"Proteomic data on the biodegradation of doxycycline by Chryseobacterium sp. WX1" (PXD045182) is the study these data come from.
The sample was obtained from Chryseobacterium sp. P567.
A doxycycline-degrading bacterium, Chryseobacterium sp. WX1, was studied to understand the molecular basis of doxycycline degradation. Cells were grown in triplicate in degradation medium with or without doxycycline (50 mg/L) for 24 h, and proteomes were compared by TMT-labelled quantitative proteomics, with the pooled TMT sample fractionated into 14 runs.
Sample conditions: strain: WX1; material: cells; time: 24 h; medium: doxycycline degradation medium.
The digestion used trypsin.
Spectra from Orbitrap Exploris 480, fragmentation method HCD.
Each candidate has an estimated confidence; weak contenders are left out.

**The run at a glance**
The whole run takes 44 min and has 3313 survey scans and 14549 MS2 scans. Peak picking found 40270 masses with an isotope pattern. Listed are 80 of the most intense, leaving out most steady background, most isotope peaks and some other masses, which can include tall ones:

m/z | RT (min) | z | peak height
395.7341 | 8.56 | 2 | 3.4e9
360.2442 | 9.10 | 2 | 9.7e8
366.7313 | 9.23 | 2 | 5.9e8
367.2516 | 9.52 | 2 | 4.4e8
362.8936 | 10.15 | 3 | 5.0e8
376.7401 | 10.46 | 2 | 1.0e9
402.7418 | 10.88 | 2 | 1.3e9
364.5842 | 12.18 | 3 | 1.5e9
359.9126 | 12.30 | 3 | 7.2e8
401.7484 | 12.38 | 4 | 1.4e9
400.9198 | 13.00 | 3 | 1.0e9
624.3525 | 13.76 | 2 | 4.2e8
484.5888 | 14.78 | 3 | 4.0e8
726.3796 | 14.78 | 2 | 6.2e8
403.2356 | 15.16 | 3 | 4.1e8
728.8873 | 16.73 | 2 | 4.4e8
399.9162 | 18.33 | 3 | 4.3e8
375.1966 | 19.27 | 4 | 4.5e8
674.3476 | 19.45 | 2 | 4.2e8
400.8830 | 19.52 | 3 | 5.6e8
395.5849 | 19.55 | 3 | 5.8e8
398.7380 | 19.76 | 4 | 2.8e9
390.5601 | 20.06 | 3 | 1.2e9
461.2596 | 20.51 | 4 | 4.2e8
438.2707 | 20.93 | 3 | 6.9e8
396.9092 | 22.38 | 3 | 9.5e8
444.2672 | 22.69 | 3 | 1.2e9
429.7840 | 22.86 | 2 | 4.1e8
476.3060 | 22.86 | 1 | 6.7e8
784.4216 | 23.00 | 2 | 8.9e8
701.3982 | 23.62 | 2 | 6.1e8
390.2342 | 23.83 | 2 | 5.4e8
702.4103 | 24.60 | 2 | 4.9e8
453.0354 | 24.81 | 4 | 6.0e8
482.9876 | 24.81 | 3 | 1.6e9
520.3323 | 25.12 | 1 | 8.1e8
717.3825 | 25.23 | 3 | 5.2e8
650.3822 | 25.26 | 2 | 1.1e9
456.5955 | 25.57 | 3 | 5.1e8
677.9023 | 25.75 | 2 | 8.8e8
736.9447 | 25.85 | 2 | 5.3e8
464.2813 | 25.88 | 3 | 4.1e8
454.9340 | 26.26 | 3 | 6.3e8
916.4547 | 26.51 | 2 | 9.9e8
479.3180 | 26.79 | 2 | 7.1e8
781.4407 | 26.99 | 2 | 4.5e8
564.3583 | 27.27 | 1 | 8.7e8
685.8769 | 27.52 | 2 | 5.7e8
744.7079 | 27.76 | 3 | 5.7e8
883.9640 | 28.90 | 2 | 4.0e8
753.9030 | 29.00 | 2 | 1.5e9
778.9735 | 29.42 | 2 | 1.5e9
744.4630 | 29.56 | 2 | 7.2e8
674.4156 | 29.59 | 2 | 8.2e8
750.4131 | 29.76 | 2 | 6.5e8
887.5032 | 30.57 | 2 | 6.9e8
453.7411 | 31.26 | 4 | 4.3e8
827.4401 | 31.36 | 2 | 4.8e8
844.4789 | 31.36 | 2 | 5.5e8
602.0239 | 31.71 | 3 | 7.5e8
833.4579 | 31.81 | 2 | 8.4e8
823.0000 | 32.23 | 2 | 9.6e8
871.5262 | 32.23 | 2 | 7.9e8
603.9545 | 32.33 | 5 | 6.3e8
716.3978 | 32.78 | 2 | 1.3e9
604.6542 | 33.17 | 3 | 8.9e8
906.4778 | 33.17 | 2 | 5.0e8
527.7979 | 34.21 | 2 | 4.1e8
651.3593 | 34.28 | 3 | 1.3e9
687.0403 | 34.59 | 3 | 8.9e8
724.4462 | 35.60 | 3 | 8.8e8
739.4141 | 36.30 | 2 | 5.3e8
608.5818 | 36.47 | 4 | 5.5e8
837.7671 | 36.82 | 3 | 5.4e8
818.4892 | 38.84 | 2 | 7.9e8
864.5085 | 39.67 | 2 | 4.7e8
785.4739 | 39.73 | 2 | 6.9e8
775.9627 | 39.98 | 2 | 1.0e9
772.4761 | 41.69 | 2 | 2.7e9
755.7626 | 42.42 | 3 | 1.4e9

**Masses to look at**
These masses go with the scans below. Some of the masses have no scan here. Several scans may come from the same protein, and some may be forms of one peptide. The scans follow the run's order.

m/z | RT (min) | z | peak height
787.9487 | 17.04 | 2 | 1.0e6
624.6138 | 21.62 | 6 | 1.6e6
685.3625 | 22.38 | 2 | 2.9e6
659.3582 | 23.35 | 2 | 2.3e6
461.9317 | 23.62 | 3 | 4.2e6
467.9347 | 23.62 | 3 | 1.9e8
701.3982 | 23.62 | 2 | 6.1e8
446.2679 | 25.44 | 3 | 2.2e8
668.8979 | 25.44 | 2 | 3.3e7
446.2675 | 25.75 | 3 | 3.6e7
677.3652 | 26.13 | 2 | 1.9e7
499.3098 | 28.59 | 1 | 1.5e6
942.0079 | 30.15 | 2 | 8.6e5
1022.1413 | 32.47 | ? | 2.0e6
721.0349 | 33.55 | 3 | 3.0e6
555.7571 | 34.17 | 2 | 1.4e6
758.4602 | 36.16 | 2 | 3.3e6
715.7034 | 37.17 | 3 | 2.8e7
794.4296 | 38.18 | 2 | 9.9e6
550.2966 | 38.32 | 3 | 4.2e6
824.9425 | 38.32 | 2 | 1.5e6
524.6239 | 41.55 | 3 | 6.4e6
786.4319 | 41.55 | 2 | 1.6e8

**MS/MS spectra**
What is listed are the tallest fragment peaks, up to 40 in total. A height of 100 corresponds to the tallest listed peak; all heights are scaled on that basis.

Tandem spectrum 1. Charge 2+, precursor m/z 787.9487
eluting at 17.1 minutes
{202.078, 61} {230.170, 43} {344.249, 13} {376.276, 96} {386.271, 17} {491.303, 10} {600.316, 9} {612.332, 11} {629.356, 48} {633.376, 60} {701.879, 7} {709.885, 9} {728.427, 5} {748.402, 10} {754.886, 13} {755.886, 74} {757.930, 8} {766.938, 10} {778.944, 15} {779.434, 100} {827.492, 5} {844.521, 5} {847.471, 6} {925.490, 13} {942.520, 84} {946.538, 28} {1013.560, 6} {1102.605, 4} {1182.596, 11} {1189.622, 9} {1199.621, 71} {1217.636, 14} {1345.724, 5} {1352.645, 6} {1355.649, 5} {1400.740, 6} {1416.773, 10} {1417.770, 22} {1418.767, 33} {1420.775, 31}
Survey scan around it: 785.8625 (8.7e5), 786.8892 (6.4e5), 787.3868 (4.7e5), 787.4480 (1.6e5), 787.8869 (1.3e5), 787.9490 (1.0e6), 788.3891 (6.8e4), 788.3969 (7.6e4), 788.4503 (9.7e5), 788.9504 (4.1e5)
Peptide call: (tmt)-RQDVVDAADK(tmt)
Chance of being right: 99%
Lower-ranked matches: none found
Peak assignments: [(779.434, "p-NH3++"), (376.276, "y1"), (942.520, "b6"), (1199.621, "b9"), (633.376, "y4"), (629.356, "b3"), (230.170, "whole tag"), (946.538, "y7"), (386.271, "b1"), (778.944, "p-H2O++"), (925.490, "b6-NH3"), (1182.596, "b9-NH3"), (612.332, "b3-NH3"), (491.303, "y2"), (748.402, "y5"), (600.316, "b9++"), (1189.622, "y9"), (1013.560, "b7"), (847.471, "y6"), (728.427, "b4"), (827.492, "b5")]

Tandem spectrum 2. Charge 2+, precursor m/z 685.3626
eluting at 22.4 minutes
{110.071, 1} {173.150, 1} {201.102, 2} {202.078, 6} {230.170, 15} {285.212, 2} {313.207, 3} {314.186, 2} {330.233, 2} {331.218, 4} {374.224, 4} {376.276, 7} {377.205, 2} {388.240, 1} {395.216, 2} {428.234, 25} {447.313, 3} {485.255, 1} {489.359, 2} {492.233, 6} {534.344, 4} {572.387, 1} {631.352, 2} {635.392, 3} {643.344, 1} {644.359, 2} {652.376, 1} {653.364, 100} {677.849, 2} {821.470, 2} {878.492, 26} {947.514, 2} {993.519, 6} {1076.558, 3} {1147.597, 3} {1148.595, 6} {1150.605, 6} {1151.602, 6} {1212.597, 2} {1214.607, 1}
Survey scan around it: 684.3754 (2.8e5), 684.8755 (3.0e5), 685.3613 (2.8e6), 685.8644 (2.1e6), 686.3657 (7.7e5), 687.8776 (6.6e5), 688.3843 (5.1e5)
Peptide call: (tmt)-M(ox)N(deam)GWTSAK(tmt)
Chance of being right: 99%
Lower-ranked matches: none found
Peak assignments: [(653.364, "p-CH4SO++"), (878.492, "y6"), (428.234, "b2-CH4SO"), (230.170, "whole tag"), (376.276, "y1"), (993.519, "y7"), (492.233, "b2"), (534.344, "y3"), (635.392, "y4"), (447.313, "y2"), (377.205, "b1"), (821.470, "y5"), (485.255, "b3-CH4SO")]

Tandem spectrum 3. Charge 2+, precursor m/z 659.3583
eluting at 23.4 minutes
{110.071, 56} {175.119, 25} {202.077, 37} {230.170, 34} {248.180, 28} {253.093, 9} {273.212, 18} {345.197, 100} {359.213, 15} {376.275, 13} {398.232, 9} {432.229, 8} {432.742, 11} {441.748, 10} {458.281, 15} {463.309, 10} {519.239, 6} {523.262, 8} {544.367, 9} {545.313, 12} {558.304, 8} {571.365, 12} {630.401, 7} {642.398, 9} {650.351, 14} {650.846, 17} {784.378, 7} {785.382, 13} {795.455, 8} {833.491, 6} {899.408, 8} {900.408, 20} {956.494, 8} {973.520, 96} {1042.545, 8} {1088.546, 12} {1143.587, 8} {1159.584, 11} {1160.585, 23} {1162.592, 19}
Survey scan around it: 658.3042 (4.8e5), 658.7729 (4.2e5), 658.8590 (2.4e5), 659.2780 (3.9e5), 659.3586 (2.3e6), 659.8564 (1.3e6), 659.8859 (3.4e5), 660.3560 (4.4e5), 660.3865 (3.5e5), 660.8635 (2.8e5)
Peptide call: (tmt)-N(deam)SIIHSFNR
Chance of being right: 99%
Lower-ranked matches: none found
Peak assignments: [(345.197, "b1"), (973.520, "y8"), (110.071, "Imm-H"), (230.170, "whole tag"), (175.119, "y1"), (650.846, "p-NH3++"), (650.351, "p-H2O++"), (545.313, "b3"), (432.742, "b6-H2O++"), (441.748, "b6++"), (398.232, "b5++"), (795.455, "b5"), (432.229, "b2"), (523.262, "y4"), (956.494, "y8-NH3")]

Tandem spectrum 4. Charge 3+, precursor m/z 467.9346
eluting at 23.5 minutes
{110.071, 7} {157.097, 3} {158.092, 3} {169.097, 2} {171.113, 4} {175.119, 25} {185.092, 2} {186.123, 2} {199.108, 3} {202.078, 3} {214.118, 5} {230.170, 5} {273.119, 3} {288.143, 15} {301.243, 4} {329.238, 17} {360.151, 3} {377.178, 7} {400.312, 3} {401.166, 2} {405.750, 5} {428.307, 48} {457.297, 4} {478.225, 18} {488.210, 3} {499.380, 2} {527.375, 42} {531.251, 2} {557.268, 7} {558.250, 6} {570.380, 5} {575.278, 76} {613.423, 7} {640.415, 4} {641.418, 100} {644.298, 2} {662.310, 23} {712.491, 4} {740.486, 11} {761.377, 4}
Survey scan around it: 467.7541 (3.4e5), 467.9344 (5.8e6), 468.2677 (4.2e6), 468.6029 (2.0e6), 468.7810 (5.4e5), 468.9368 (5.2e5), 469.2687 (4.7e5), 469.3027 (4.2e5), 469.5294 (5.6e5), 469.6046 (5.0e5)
Peptide call: (tmt)-VVVNVSPTSDR
Chance of being right: 99%
Lower-ranked matches: none found
Peak assignments: [(641.418, "b4"), (575.278, "y5"), (428.307, "b2"), (527.375, "b3"), (175.119, "y1"), (662.310, "y6"), (478.225, "y4"), (329.238, "b1"), (288.143, "y5++"), (740.486, "b5"), (557.268, "y5-H2O"), (613.423, "a4"), (377.178, "y3"), (558.250, "y5-NH3"), (214.118, "int(VN)"), (230.170, "whole tag"), (301.243, "a1"), (712.491, "a5"), (171.113, "int(PT-CO)"), (761.377, "y7"), (157.097, "int(SP-CO)"), (158.092, "y1-NH3"), (199.108, "int(PT)"), (400.312, "a2"), (360.151, "y3-NH3"), (273.119, "y2-NH3"), (499.380, "a3"), (185.092, "int(SP)"), (644.298, "y6-H2O"), (401.166, "int(PTSD)"), (186.123, "int(VN-CO)")]

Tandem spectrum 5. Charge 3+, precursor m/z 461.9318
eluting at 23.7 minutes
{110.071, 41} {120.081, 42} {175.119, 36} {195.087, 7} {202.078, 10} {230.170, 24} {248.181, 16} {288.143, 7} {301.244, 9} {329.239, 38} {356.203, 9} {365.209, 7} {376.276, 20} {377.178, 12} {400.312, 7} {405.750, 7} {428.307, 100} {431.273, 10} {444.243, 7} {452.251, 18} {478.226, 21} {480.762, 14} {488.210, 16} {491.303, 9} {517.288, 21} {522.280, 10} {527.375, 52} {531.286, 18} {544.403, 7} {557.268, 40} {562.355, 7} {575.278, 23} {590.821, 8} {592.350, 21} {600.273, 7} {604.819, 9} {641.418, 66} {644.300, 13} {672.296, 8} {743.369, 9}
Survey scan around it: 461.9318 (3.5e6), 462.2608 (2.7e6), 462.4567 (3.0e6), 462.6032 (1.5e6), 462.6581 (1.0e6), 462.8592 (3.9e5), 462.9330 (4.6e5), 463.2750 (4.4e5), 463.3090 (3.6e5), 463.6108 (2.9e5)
Compared with scan 4, this peptide measures about 18.01 Da lighter. The peaks in common include scan 4's b2, b3, b4, y1, y3, y4, y5 and y5++. Moved by the same mass: that scan's y6 to 644.300, y7 to 743.369.
Peptide call: (tmt)-VVVNVS(-h2o)PTSDR
Chance of being right: 90%
Lower-ranked matches: none found
Peak assignments: [(428.307, "b2"), (641.418, "b4"), (527.375, "b3"), (557.268, "y5-H2O"), (329.239, "b1"), (175.119, "y1"), (230.170, "whole tag"), (575.278, "y5"), (478.226, "y4"), (644.300, "y6"), (377.178, "y3"), (301.244, "a1"), (743.369, "y7"), (400.312, "a2"), (288.143, "y5++")]

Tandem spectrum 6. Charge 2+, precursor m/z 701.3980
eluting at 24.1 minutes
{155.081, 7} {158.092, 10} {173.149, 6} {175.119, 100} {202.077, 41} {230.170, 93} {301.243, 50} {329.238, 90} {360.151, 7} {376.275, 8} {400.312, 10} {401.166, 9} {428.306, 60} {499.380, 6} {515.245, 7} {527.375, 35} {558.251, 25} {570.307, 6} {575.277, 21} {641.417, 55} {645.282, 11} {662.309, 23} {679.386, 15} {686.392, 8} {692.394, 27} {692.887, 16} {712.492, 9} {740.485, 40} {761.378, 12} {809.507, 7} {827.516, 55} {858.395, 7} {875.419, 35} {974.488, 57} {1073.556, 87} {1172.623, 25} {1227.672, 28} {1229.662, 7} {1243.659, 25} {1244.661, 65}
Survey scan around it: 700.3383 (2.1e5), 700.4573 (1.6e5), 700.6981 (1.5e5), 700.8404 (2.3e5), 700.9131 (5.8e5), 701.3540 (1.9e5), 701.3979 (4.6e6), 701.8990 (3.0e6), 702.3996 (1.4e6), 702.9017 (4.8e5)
Same neutral mass as scan 4, in a different charge state. Shared peaks include scan 4's b2, b3, b4, b5, y1, y5, y6 and y7.
Peptide call: (tmt)-VVVNVSPTSDR
Chance of being right: 99%
Lower-ranked matches: none found
Peak assignments: [(175.119, "y1"), (230.170, "whole tag"), (329.238, "b1"), (1073.556, "y10"), (428.306, "b2"), (974.488, "y9"), (641.417, "b4"), (827.516, "b6"), (301.243, "a1"), (740.485, "b5"), (875.419, "y8"), (527.375, "b3"), (1227.672, "b10"), (692.394, "p-H2O++"), (558.251, "y5-NH3"), (662.309, "y6"), (575.277, "y5"), (692.887, "p-NH3++"), (761.378, "y7"), (645.282, "y6-NH3"), (400.312, "a2"), (158.092, "y1-NH3"), (401.166, "int(PTSD)"), (712.492, "a5"), (858.395, "y8-NH3"), (360.151, "y3-NH3"), (809.507, "b6-H2O"), (499.380, "a3")]

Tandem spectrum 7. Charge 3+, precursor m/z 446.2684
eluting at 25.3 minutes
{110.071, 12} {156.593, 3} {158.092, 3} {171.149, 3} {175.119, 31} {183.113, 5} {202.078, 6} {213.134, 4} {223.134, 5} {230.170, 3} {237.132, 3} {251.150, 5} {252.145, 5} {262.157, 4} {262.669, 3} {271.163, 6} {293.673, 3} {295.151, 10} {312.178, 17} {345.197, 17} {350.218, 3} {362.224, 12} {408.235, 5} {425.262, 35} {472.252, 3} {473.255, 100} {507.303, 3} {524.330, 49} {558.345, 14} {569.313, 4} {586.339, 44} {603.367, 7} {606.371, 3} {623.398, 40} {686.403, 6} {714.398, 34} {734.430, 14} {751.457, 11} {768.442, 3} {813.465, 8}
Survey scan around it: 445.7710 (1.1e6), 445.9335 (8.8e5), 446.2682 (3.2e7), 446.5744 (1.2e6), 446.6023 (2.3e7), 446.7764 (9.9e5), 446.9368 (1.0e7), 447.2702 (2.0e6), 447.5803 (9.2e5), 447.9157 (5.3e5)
Peptide call: (tmt)-DQLQVVLHR
Chance of being right: 99%
Lower-ranked matches: none found
Peak assignments: [(473.255, "b2"), (524.330, "y4"), (586.339, "b3"), (623.398, "y5"), (425.262, "y3"), (714.398, "b4"), (175.119, "y1"), (345.197, "b1"), (312.178, "y2"), (558.345, "a3"), (734.430, "y6-NH3"), (110.071, "Imm-H"), (751.457, "y6"), (295.151, "y2-NH3"), (813.465, "b5"), (686.403, "a4"), (408.235, "y3-NH3"), (251.150, "int(LH)"), (213.134, "y3++"), (569.313, "b3-NH3"), (158.092, "y1-NH3"), (262.669, "y4++"), (507.303, "y4-NH3"), (606.371, "y5-NH3"), (156.593, "y2++"), (350.218, "int(VLH)"), (230.170, "whole tag")]

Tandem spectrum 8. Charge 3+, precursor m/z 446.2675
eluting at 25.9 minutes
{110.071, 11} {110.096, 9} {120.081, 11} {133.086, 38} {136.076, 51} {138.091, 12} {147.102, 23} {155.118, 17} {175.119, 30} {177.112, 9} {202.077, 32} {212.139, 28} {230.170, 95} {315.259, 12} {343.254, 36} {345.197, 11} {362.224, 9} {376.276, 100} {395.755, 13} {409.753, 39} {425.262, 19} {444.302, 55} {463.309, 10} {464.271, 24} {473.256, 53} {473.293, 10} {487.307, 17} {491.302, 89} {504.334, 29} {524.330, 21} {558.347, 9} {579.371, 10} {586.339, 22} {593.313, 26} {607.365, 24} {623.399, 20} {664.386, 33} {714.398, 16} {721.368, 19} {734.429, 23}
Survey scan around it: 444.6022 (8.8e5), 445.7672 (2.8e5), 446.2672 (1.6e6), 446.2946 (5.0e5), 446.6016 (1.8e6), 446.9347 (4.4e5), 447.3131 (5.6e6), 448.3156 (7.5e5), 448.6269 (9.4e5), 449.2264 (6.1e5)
Same precursor as scan 7. Recurring here: scan 7's b1, b2, b3, b4, y1, y3, y4 and y5.
Peptide call: (tmt)-DQLQVVLHR
Chance of being right: 99%
Lower-ranked matches: none found
Peak assignments: [(230.170, "whole tag"), (473.256, "b2"), (175.119, "y1"), (734.429, "y6-NH3"), (586.339, "b3"), (524.330, "y4"), (623.399, "y5"), (425.262, "y3"), (714.398, "b4"), (345.197, "b1"), (110.071, "Imm-H"), (558.347, "a3")]

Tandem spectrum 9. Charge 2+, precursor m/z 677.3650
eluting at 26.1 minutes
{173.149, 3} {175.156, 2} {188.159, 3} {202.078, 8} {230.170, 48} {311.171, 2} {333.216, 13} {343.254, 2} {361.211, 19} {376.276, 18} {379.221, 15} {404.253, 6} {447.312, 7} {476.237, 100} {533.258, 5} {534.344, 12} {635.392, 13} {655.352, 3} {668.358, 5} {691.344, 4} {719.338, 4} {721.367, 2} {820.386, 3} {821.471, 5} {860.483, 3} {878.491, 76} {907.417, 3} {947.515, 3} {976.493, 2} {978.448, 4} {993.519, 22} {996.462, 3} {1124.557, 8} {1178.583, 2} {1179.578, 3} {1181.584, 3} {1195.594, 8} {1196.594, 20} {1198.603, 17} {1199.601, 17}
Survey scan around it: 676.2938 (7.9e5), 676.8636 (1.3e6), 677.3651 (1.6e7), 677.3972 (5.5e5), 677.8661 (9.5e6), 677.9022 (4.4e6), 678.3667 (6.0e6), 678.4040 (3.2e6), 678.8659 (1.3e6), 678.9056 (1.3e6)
Against scan 2, the neutral mass is about 16.00 Da lighter. The peaks in common include scan 2's y1, y2, y3, y4, y5, y6 and y7. Shifted by that mass: that scan's b1 to 361.211, b2 to 476.237.
Peptide call: (tmt)-MN(deam)GWTSAK(tmt)
Chance of being right: 99%
Lower-ranked matches: none found
Peak assignments: [(476.237, "b2"), (878.491, "y6"), (230.170, "whole tag"), (993.519, "y7"), (361.211, "b1"), (376.276, "y1"), (635.392, "y4"), (333.216, "a1"), (534.344, "y3"), (447.312, "y2"), (533.258, "b3"), (668.358, "p-H2O++"), (821.471, "y5"), (719.338, "b4"), (978.448, "b7"), (691.344, "a4"), (907.417, "b6"), (820.386, "b5"), (860.483, "y6-H2O"), (976.493, "y7-NH3")]

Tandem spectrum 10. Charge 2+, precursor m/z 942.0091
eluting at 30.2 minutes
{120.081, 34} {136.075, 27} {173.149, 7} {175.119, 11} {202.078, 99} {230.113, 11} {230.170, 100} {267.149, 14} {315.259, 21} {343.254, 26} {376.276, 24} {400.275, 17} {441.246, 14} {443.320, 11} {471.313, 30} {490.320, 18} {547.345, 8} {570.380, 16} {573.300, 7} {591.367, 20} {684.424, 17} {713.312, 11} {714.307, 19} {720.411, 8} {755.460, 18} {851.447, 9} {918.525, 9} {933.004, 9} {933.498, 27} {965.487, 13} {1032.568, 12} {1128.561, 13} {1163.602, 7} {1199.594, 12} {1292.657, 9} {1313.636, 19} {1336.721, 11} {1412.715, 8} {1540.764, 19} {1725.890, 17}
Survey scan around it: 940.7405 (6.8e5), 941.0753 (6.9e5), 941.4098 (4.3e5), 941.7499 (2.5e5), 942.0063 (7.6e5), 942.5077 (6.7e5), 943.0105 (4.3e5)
Peptide call: (tmt)-IGAVNAYNMETNK(tmt)
Chance of being right: 99%
Lower-ranked matches: none found
Peak assignments: [(230.170, "whole tag"), (471.313, "b3"), (136.075, "Imm-Y"), (933.498, "p-NH3++"), (343.254, "b1"), (376.276, "y1"), (315.259, "a1"), (591.367, "y3"), (1540.764, "y12"), (1313.636, "y9"), (490.320, "y2"), (755.460, "b6"), (400.275, "b2"), (684.424, "b5"), (570.380, "b4"), (965.487, "y6"), (1128.561, "y7"), (1032.568, "b8"), (1199.594, "y8"), (443.320, "a3"), (851.447, "y5"), (933.004, "p-H2O++"), (1292.657, "b10"), (918.525, "b7"), (1412.715, "y10"), (720.411, "y4"), (1163.602, "b9")]

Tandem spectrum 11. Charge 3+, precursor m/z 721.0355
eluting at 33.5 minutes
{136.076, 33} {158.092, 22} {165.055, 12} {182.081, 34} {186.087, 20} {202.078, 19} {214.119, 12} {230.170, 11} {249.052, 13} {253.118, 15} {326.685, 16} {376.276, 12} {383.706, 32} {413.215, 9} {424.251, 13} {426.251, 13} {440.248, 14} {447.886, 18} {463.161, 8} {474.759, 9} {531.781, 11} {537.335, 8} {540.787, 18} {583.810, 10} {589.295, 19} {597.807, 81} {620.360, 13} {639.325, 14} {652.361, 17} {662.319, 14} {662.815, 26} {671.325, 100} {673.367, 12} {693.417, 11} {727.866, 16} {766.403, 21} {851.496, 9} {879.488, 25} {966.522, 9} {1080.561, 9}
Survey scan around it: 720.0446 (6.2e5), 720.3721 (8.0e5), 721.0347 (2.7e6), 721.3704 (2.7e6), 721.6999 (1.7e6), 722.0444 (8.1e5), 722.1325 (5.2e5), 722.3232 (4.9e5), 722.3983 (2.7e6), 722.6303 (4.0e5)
Peptide call: (tmt)-GHLDNISNNM(ox)LIGAVNAY
Chance of being right: 99%
Lower-ranked matches: none found
Peak assignments: [(671.325, "b10++"), (597.807, "b9++"), (182.081, "y1"), (136.076, "Imm-Y"), (383.706, "b5++"), (662.815, "b10-NH3++"), (879.488, "b6"), (158.092, "int(NA-CO)"), (766.403, "b5"), (186.087, "int(NA)"), (589.295, "b9-NH3++"), (540.787, "b8++"), (652.361, "b4"), (727.866, "b11++"), (326.685, "b4++"), (253.118, "y2"), (662.319, "b10-H2O++"), (440.248, "b6++"), (424.251, "b2"), (214.119, "int(VN)"), (230.170, "whole tag"), (531.781, "b8-H2O++"), (851.496, "a6"), (474.759, "b7-H2O++"), (966.522, "b7"), (1080.561, "b8"), (463.161, "int(SNNM(ox))"), (537.335, "b3")]

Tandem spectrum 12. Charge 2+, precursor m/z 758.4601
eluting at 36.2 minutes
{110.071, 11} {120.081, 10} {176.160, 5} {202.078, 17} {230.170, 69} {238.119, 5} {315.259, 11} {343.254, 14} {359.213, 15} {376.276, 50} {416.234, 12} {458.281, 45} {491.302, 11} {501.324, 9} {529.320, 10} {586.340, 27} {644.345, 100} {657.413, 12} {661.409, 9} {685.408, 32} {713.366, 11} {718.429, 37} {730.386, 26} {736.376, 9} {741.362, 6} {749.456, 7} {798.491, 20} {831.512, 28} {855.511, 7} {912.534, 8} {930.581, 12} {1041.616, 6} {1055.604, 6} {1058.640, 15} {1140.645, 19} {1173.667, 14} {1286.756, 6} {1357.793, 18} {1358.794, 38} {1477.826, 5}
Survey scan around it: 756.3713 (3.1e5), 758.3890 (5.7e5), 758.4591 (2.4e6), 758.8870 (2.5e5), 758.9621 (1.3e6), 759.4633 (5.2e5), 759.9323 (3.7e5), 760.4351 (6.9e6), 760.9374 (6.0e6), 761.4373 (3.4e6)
Peptide call: (tmt)-LN(deam)QVIGGIDK(tmt)
Chance of being right: 99%
Lower-ranked matches: none found
Peak assignments: [(230.170, "whole tag"), (376.276, "y1"), (458.281, "b2"), (718.429, "y5"), (685.408, "b4"), (831.512, "y6"), (586.340, "b3"), (798.491, "b5"), (1140.645, "b9"), (1058.640, "y8"), (1173.667, "y9"), (343.254, "b1"), (657.413, "a4"), (930.581, "y7"), (315.259, "a1"), (491.302, "y2"), (661.409, "y4"), (912.534, "b7"), (855.511, "b6"), (749.456, "p-H2O++"), (1041.616, "y8-NH3")]

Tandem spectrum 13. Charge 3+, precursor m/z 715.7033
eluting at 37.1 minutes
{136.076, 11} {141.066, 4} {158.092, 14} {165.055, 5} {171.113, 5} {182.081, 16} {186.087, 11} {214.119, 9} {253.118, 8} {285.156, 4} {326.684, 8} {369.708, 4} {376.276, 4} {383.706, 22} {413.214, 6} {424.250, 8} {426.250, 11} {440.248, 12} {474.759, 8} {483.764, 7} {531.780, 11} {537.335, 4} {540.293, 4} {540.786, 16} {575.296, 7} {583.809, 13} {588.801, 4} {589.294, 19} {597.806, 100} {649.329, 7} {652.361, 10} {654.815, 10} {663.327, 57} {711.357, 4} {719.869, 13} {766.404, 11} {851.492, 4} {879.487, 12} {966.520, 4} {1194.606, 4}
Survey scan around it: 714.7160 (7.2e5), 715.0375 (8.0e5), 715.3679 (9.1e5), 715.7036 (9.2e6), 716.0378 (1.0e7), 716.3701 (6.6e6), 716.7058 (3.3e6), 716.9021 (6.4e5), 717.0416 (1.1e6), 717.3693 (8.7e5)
Relative to scan 11, this peptide measures about 16.00 Da lighter. The peaks in common include scan 11's b5++, b6, b6++, b7, b8++, b9++, y1 and y2. Shifted by that mass, divided by the ion's charge: scan 11's b10++ to 663.327, b11++ to 719.869.
Peptide call: (tmt)-GHLDNISNNMLIGAVNAY
Chance of being right: 99%
Lower-ranked matches: none found
Peak assignments: [(597.806, "b9++"), (663.327, "b10++"), (383.706, "b5++"), (589.294, "b9-NH3++"), (182.081, "y1"), (540.786, "b8++"), (158.092, "int(NA-CO)"), (719.869, "b11++"), (879.487, "b6"), (440.248, "b6++"), (136.076, "Imm-Y"), (186.087, "int(NA)"), (766.404, "b5"), (531.780, "b8-H2O++"), (652.361, "b4"), (654.815, "b10-NH3++"), (214.119, "int(VN)"), (253.118, "y2"), (474.759, "b7-H2O++"), (326.684, "b4++"), (424.250, "b2"), (483.764, "b7++"), (171.113, "int(IG)"), (588.801, "b9-H2O++"), (537.335, "b3"), (285.156, "int(AVN)"), (1194.606, "b9"), (966.520, "b7"), (711.357, "b11-NH3++"), (851.492, "a6")]

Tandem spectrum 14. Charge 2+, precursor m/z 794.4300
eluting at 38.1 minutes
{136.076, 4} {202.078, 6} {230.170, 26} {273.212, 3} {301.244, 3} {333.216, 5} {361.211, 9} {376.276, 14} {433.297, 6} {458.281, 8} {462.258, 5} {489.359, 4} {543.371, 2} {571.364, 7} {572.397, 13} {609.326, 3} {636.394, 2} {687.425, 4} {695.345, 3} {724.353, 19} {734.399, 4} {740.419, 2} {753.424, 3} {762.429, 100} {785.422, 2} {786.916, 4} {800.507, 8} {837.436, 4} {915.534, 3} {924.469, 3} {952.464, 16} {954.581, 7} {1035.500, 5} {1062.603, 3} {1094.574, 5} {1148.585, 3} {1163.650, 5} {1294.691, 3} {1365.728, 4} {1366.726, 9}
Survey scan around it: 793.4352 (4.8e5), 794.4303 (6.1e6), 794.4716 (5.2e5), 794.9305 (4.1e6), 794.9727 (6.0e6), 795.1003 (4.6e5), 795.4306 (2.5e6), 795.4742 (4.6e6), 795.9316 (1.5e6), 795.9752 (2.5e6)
Peptide call: (tmt)-MTFDIDM(ox)IK(tmt)
Chance of being right: 99%
Lower-ranked matches: none found
Peak assignments: [(762.429, "p-CH4SO++"), (230.170, "whole tag"), (724.353, "b4"), (952.464, "b6"), (376.276, "y1"), (572.397, "y3-CH4SO"), (361.211, "b1"), (800.507, "y5-CH4SO"), (462.258, "b2"), (1163.650, "y8-CH4SO"), (1035.500, "b7-CH4SO"), (333.216, "a1"), (687.425, "y4-CH4SO"), (734.399, "y4-NH3"), (837.436, "b5"), (489.359, "y2"), (915.534, "y6-CH4SO"), (1062.603, "y7-CH4SO"), (609.326, "b3"), (1148.585, "b8-CH4SO"), (924.469, "a6"), (636.394, "y3"), (785.422, "p-H2O++")]

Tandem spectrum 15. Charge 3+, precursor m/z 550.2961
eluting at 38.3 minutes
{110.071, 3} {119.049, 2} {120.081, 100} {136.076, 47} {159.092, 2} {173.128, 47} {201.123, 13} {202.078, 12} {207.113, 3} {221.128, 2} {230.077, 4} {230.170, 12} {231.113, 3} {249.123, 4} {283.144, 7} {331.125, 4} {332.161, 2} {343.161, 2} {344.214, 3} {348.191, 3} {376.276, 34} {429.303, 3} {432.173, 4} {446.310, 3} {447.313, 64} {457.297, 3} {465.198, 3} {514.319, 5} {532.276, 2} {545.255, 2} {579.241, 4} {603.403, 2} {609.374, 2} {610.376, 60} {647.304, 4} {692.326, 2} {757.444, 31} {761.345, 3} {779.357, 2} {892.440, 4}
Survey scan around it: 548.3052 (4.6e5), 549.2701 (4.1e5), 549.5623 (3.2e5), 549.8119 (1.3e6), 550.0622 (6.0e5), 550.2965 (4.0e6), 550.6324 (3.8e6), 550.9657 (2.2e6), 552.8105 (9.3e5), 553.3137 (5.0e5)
Peptide call: SLFTTDNIFYAK(tmt)
Chance of being right: 99%
Lower-ranked matches: none found
Peak assignments: [(120.081, "Imm-F"), (447.313, "y2"), (610.376, "y3"), (173.128, "a2"), (136.076, "Imm-Y"), (376.276, "y1"), (757.444, "y4"), (201.123, "b2"), (230.170, "whole tag"), (331.125, "int(TDN)"), (249.123, "int(FT)"), (647.304, "b6-H2O"), (432.173, "int(TTDN)"), (230.077, "int(DN)"), (892.440, "b8"), (429.303, "y2-H2O"), (465.198, "int(FTTD)"), (761.345, "b7-H2O"), (231.113, "int(FT-H2O)"), (348.191, "b3"), (779.357, "b7"), (221.128, "int(FT-CO)"), (343.161, "int(DNI)"), (532.276, "b5-H2O")]

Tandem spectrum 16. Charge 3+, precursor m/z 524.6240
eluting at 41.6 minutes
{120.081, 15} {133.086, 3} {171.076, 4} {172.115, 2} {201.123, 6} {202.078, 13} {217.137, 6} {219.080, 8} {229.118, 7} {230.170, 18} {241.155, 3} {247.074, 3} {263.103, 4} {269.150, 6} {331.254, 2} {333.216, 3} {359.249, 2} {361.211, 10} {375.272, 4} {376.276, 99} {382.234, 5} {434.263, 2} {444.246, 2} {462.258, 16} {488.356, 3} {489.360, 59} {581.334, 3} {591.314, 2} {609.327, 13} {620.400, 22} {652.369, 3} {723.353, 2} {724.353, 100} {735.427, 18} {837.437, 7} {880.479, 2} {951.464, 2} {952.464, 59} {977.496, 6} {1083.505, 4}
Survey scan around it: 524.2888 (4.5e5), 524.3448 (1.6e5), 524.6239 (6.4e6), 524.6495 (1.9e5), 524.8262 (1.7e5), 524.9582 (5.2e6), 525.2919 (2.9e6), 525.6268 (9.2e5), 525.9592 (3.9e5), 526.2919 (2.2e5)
Relative to scan 14, the neutral mass is about 16.00 Da lighter. The peaks in common include that scan's b1, b2, b3, b4, b5, b6, y1 and y2. Shifted by that mass: that scan's y3 to 620.400.
Peptide call: (tmt)-MTFDIDMIK(tmt)
Chance of being right: 99%
Lower-ranked matches: none found
Peak assignments: [(724.353, "b4"), (376.276, "y1"), (489.360, "y2"), (952.464, "b6"), (620.400, "y3"), (735.427, "y4"), (230.170, "whole tag"), (462.258, "b2"), (120.081, "Imm-F"), (609.327, "b3"), (361.211, "b1"), (219.080, "int(DM-CO)"), (229.118, "int(DI)"), (837.437, "b5"), (201.123, "int(DI-CO)"), (1083.505, "b7"), (263.103, "int(FD)"), (247.074, "int(DM)"), (333.216, "a1"), (581.334, "a3"), (434.263, "a2"), (444.246, "b2-H2O"), (359.249, "y1-NH3"), (591.314, "b3-H2O")]

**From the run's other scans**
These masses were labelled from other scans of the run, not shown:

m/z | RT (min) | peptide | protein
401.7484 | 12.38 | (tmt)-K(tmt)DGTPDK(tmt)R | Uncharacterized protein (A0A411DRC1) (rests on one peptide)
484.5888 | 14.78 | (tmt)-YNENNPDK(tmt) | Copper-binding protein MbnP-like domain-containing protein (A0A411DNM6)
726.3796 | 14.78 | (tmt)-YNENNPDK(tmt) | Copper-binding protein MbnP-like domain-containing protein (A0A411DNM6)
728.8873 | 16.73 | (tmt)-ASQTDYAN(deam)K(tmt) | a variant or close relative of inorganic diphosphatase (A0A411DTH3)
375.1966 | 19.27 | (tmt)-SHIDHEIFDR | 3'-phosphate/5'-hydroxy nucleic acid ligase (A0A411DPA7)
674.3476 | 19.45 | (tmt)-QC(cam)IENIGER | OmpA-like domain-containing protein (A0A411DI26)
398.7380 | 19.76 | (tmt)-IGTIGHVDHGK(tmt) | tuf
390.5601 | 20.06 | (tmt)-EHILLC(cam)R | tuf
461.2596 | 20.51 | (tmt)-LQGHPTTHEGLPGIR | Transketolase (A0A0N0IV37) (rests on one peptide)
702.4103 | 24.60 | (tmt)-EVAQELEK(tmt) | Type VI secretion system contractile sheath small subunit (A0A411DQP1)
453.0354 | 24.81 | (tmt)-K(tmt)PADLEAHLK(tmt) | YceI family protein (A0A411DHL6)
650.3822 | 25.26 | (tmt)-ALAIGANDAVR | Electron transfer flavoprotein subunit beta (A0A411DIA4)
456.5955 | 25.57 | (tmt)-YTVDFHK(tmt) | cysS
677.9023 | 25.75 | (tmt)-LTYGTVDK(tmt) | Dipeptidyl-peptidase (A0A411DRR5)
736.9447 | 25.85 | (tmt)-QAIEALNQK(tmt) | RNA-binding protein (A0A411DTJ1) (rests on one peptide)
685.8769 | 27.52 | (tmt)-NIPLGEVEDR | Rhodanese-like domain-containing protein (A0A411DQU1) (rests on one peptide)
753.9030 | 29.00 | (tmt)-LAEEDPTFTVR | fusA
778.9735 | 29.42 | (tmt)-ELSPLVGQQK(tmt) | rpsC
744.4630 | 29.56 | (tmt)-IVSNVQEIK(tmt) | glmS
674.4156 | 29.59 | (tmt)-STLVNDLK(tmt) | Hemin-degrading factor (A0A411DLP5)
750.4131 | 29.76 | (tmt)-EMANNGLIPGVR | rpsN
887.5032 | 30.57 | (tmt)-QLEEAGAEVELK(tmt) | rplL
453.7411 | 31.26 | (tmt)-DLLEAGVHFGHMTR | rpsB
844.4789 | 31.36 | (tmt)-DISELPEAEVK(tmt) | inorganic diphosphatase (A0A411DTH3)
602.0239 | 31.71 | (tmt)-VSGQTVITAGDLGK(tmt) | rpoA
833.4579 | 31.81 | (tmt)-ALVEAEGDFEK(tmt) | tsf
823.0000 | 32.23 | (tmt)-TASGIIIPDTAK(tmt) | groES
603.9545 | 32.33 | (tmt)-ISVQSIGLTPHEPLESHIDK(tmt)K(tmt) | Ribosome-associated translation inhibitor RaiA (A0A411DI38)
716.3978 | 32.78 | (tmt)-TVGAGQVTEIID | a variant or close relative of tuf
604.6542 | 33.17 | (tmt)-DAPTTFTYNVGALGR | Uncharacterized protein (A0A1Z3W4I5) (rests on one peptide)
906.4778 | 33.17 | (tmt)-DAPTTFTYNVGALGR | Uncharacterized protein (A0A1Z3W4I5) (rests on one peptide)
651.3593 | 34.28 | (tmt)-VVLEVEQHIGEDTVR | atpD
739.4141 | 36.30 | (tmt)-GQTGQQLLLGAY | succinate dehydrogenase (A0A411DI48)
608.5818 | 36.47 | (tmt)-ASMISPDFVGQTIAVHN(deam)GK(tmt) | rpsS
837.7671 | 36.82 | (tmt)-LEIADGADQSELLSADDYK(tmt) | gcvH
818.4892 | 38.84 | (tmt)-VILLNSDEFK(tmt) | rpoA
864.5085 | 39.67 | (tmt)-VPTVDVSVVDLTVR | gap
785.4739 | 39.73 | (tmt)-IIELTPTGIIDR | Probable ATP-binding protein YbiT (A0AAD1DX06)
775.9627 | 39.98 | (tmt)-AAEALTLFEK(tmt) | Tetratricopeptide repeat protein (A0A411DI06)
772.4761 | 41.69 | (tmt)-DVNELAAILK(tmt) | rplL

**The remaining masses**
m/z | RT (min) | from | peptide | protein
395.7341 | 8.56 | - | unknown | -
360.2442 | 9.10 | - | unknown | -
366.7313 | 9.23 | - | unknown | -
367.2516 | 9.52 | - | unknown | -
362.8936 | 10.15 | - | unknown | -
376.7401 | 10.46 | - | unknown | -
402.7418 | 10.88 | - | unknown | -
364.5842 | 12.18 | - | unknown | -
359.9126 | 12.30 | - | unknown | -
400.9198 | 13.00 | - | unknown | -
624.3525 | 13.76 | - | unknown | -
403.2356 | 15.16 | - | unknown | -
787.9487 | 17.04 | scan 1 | (tmt)-RQDVVDAADK(tmt) | Aconitate hydratase A (A0A411DNX2)
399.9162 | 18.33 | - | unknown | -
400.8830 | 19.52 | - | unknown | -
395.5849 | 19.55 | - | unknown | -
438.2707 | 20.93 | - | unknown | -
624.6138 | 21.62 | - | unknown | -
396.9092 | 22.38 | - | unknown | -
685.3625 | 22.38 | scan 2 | (tmt)-M(ox)N(deam)GWTSAK(tmt) | Aconitate hydratase A (A0A411DNX2)
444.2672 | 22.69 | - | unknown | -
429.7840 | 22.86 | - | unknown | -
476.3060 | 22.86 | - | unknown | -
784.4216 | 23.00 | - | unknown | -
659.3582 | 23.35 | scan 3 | (tmt)-N(deam)SIIHSFNR | Aconitate hydratase A (A0A411DNX2)
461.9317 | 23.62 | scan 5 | (tmt)-VVVNVS(-h2o)PTSDR | Aconitate hydratase A (A0A411DNX2)
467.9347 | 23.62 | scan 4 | (tmt)-VVVNVSPTSDR | Aconitate hydratase A (A0A411DNX2)
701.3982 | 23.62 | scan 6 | (tmt)-VVVNVSPTSDR | Aconitate hydratase A (A0A411DNX2)
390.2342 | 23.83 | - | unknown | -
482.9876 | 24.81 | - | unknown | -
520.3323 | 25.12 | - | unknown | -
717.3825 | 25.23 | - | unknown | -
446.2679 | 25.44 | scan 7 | (tmt)-DQLQVVLHR | MCE family protein (A0A411DP20)
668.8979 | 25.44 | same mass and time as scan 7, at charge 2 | (tmt)-DQLQVVLHR | MCE family protein (A0A411DP20)
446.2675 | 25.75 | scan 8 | (tmt)-DQLQVVLHR | MCE family protein (A0A411DP20)
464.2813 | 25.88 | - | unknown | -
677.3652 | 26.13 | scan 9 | (tmt)-MN(deam)GWTSAK(tmt) | Aconitate hydratase A (A0A411DNX2)
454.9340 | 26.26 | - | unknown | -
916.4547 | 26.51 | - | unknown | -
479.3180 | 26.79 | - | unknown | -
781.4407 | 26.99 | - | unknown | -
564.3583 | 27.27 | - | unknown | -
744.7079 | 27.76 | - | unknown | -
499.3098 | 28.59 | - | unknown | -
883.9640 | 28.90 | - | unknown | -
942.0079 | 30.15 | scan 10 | (tmt)-IGAVNAYNMETNK(tmt) | Aconitate hydratase A (A0A411DNX2)
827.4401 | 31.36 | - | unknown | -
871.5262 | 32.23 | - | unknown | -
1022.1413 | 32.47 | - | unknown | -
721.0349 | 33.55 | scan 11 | (tmt)-GHLDNISNNM(ox)LIGAVNAY | Aconitate hydratase A (A0A411DNX2)
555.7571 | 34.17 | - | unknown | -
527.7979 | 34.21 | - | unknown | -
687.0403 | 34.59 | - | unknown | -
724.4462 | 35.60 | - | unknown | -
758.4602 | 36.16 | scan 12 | (tmt)-LN(deam)QVIGGIDK(tmt) | MCE family protein (A0A411DP20)
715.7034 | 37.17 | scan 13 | (tmt)-GHLDNISNNMLIGAVNAY | Aconitate hydratase A (A0A411DNX2)
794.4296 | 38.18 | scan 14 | (tmt)-MTFDIDM(ox)IK(tmt) | Aconitate hydratase A (A0A411DNX2)
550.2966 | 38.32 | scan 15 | SLFTTDNIFYAK(tmt) | MCE family protein (A0A411DP20)
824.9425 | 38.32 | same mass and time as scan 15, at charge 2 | SLFTTDNIFYAK(tmt) | MCE family protein (A0A411DP20)
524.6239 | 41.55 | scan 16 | (tmt)-MTFDIDMIK(tmt) | Aconitate hydratase A (A0A411DNX2)
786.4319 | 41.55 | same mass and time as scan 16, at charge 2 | (tmt)-MTFDIDMIK(tmt) | Aconitate hydratase A (A0A411DNX2)
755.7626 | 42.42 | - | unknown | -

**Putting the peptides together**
- Scans 1, 2, 3, 4, 5, 6, 9, 10, 11, 13, 14 and 16: 7 peptides of Aconitate hydratase A (EU348_13135, A0A411DNX2, Chryseobacterium indologenes). These scans cover residues 1-9, 206-213, 280-289, 441-449, 529-539 and 583-606 of its 755 residues.
- Scans 7, 8, 12 and 15: 3 peptides of MCE family protein (EU348_13330, A0A411DP20, Chryseobacterium indologenes). These scans cover residues 31-42, 149-157 and 256-265 of its 316 residues.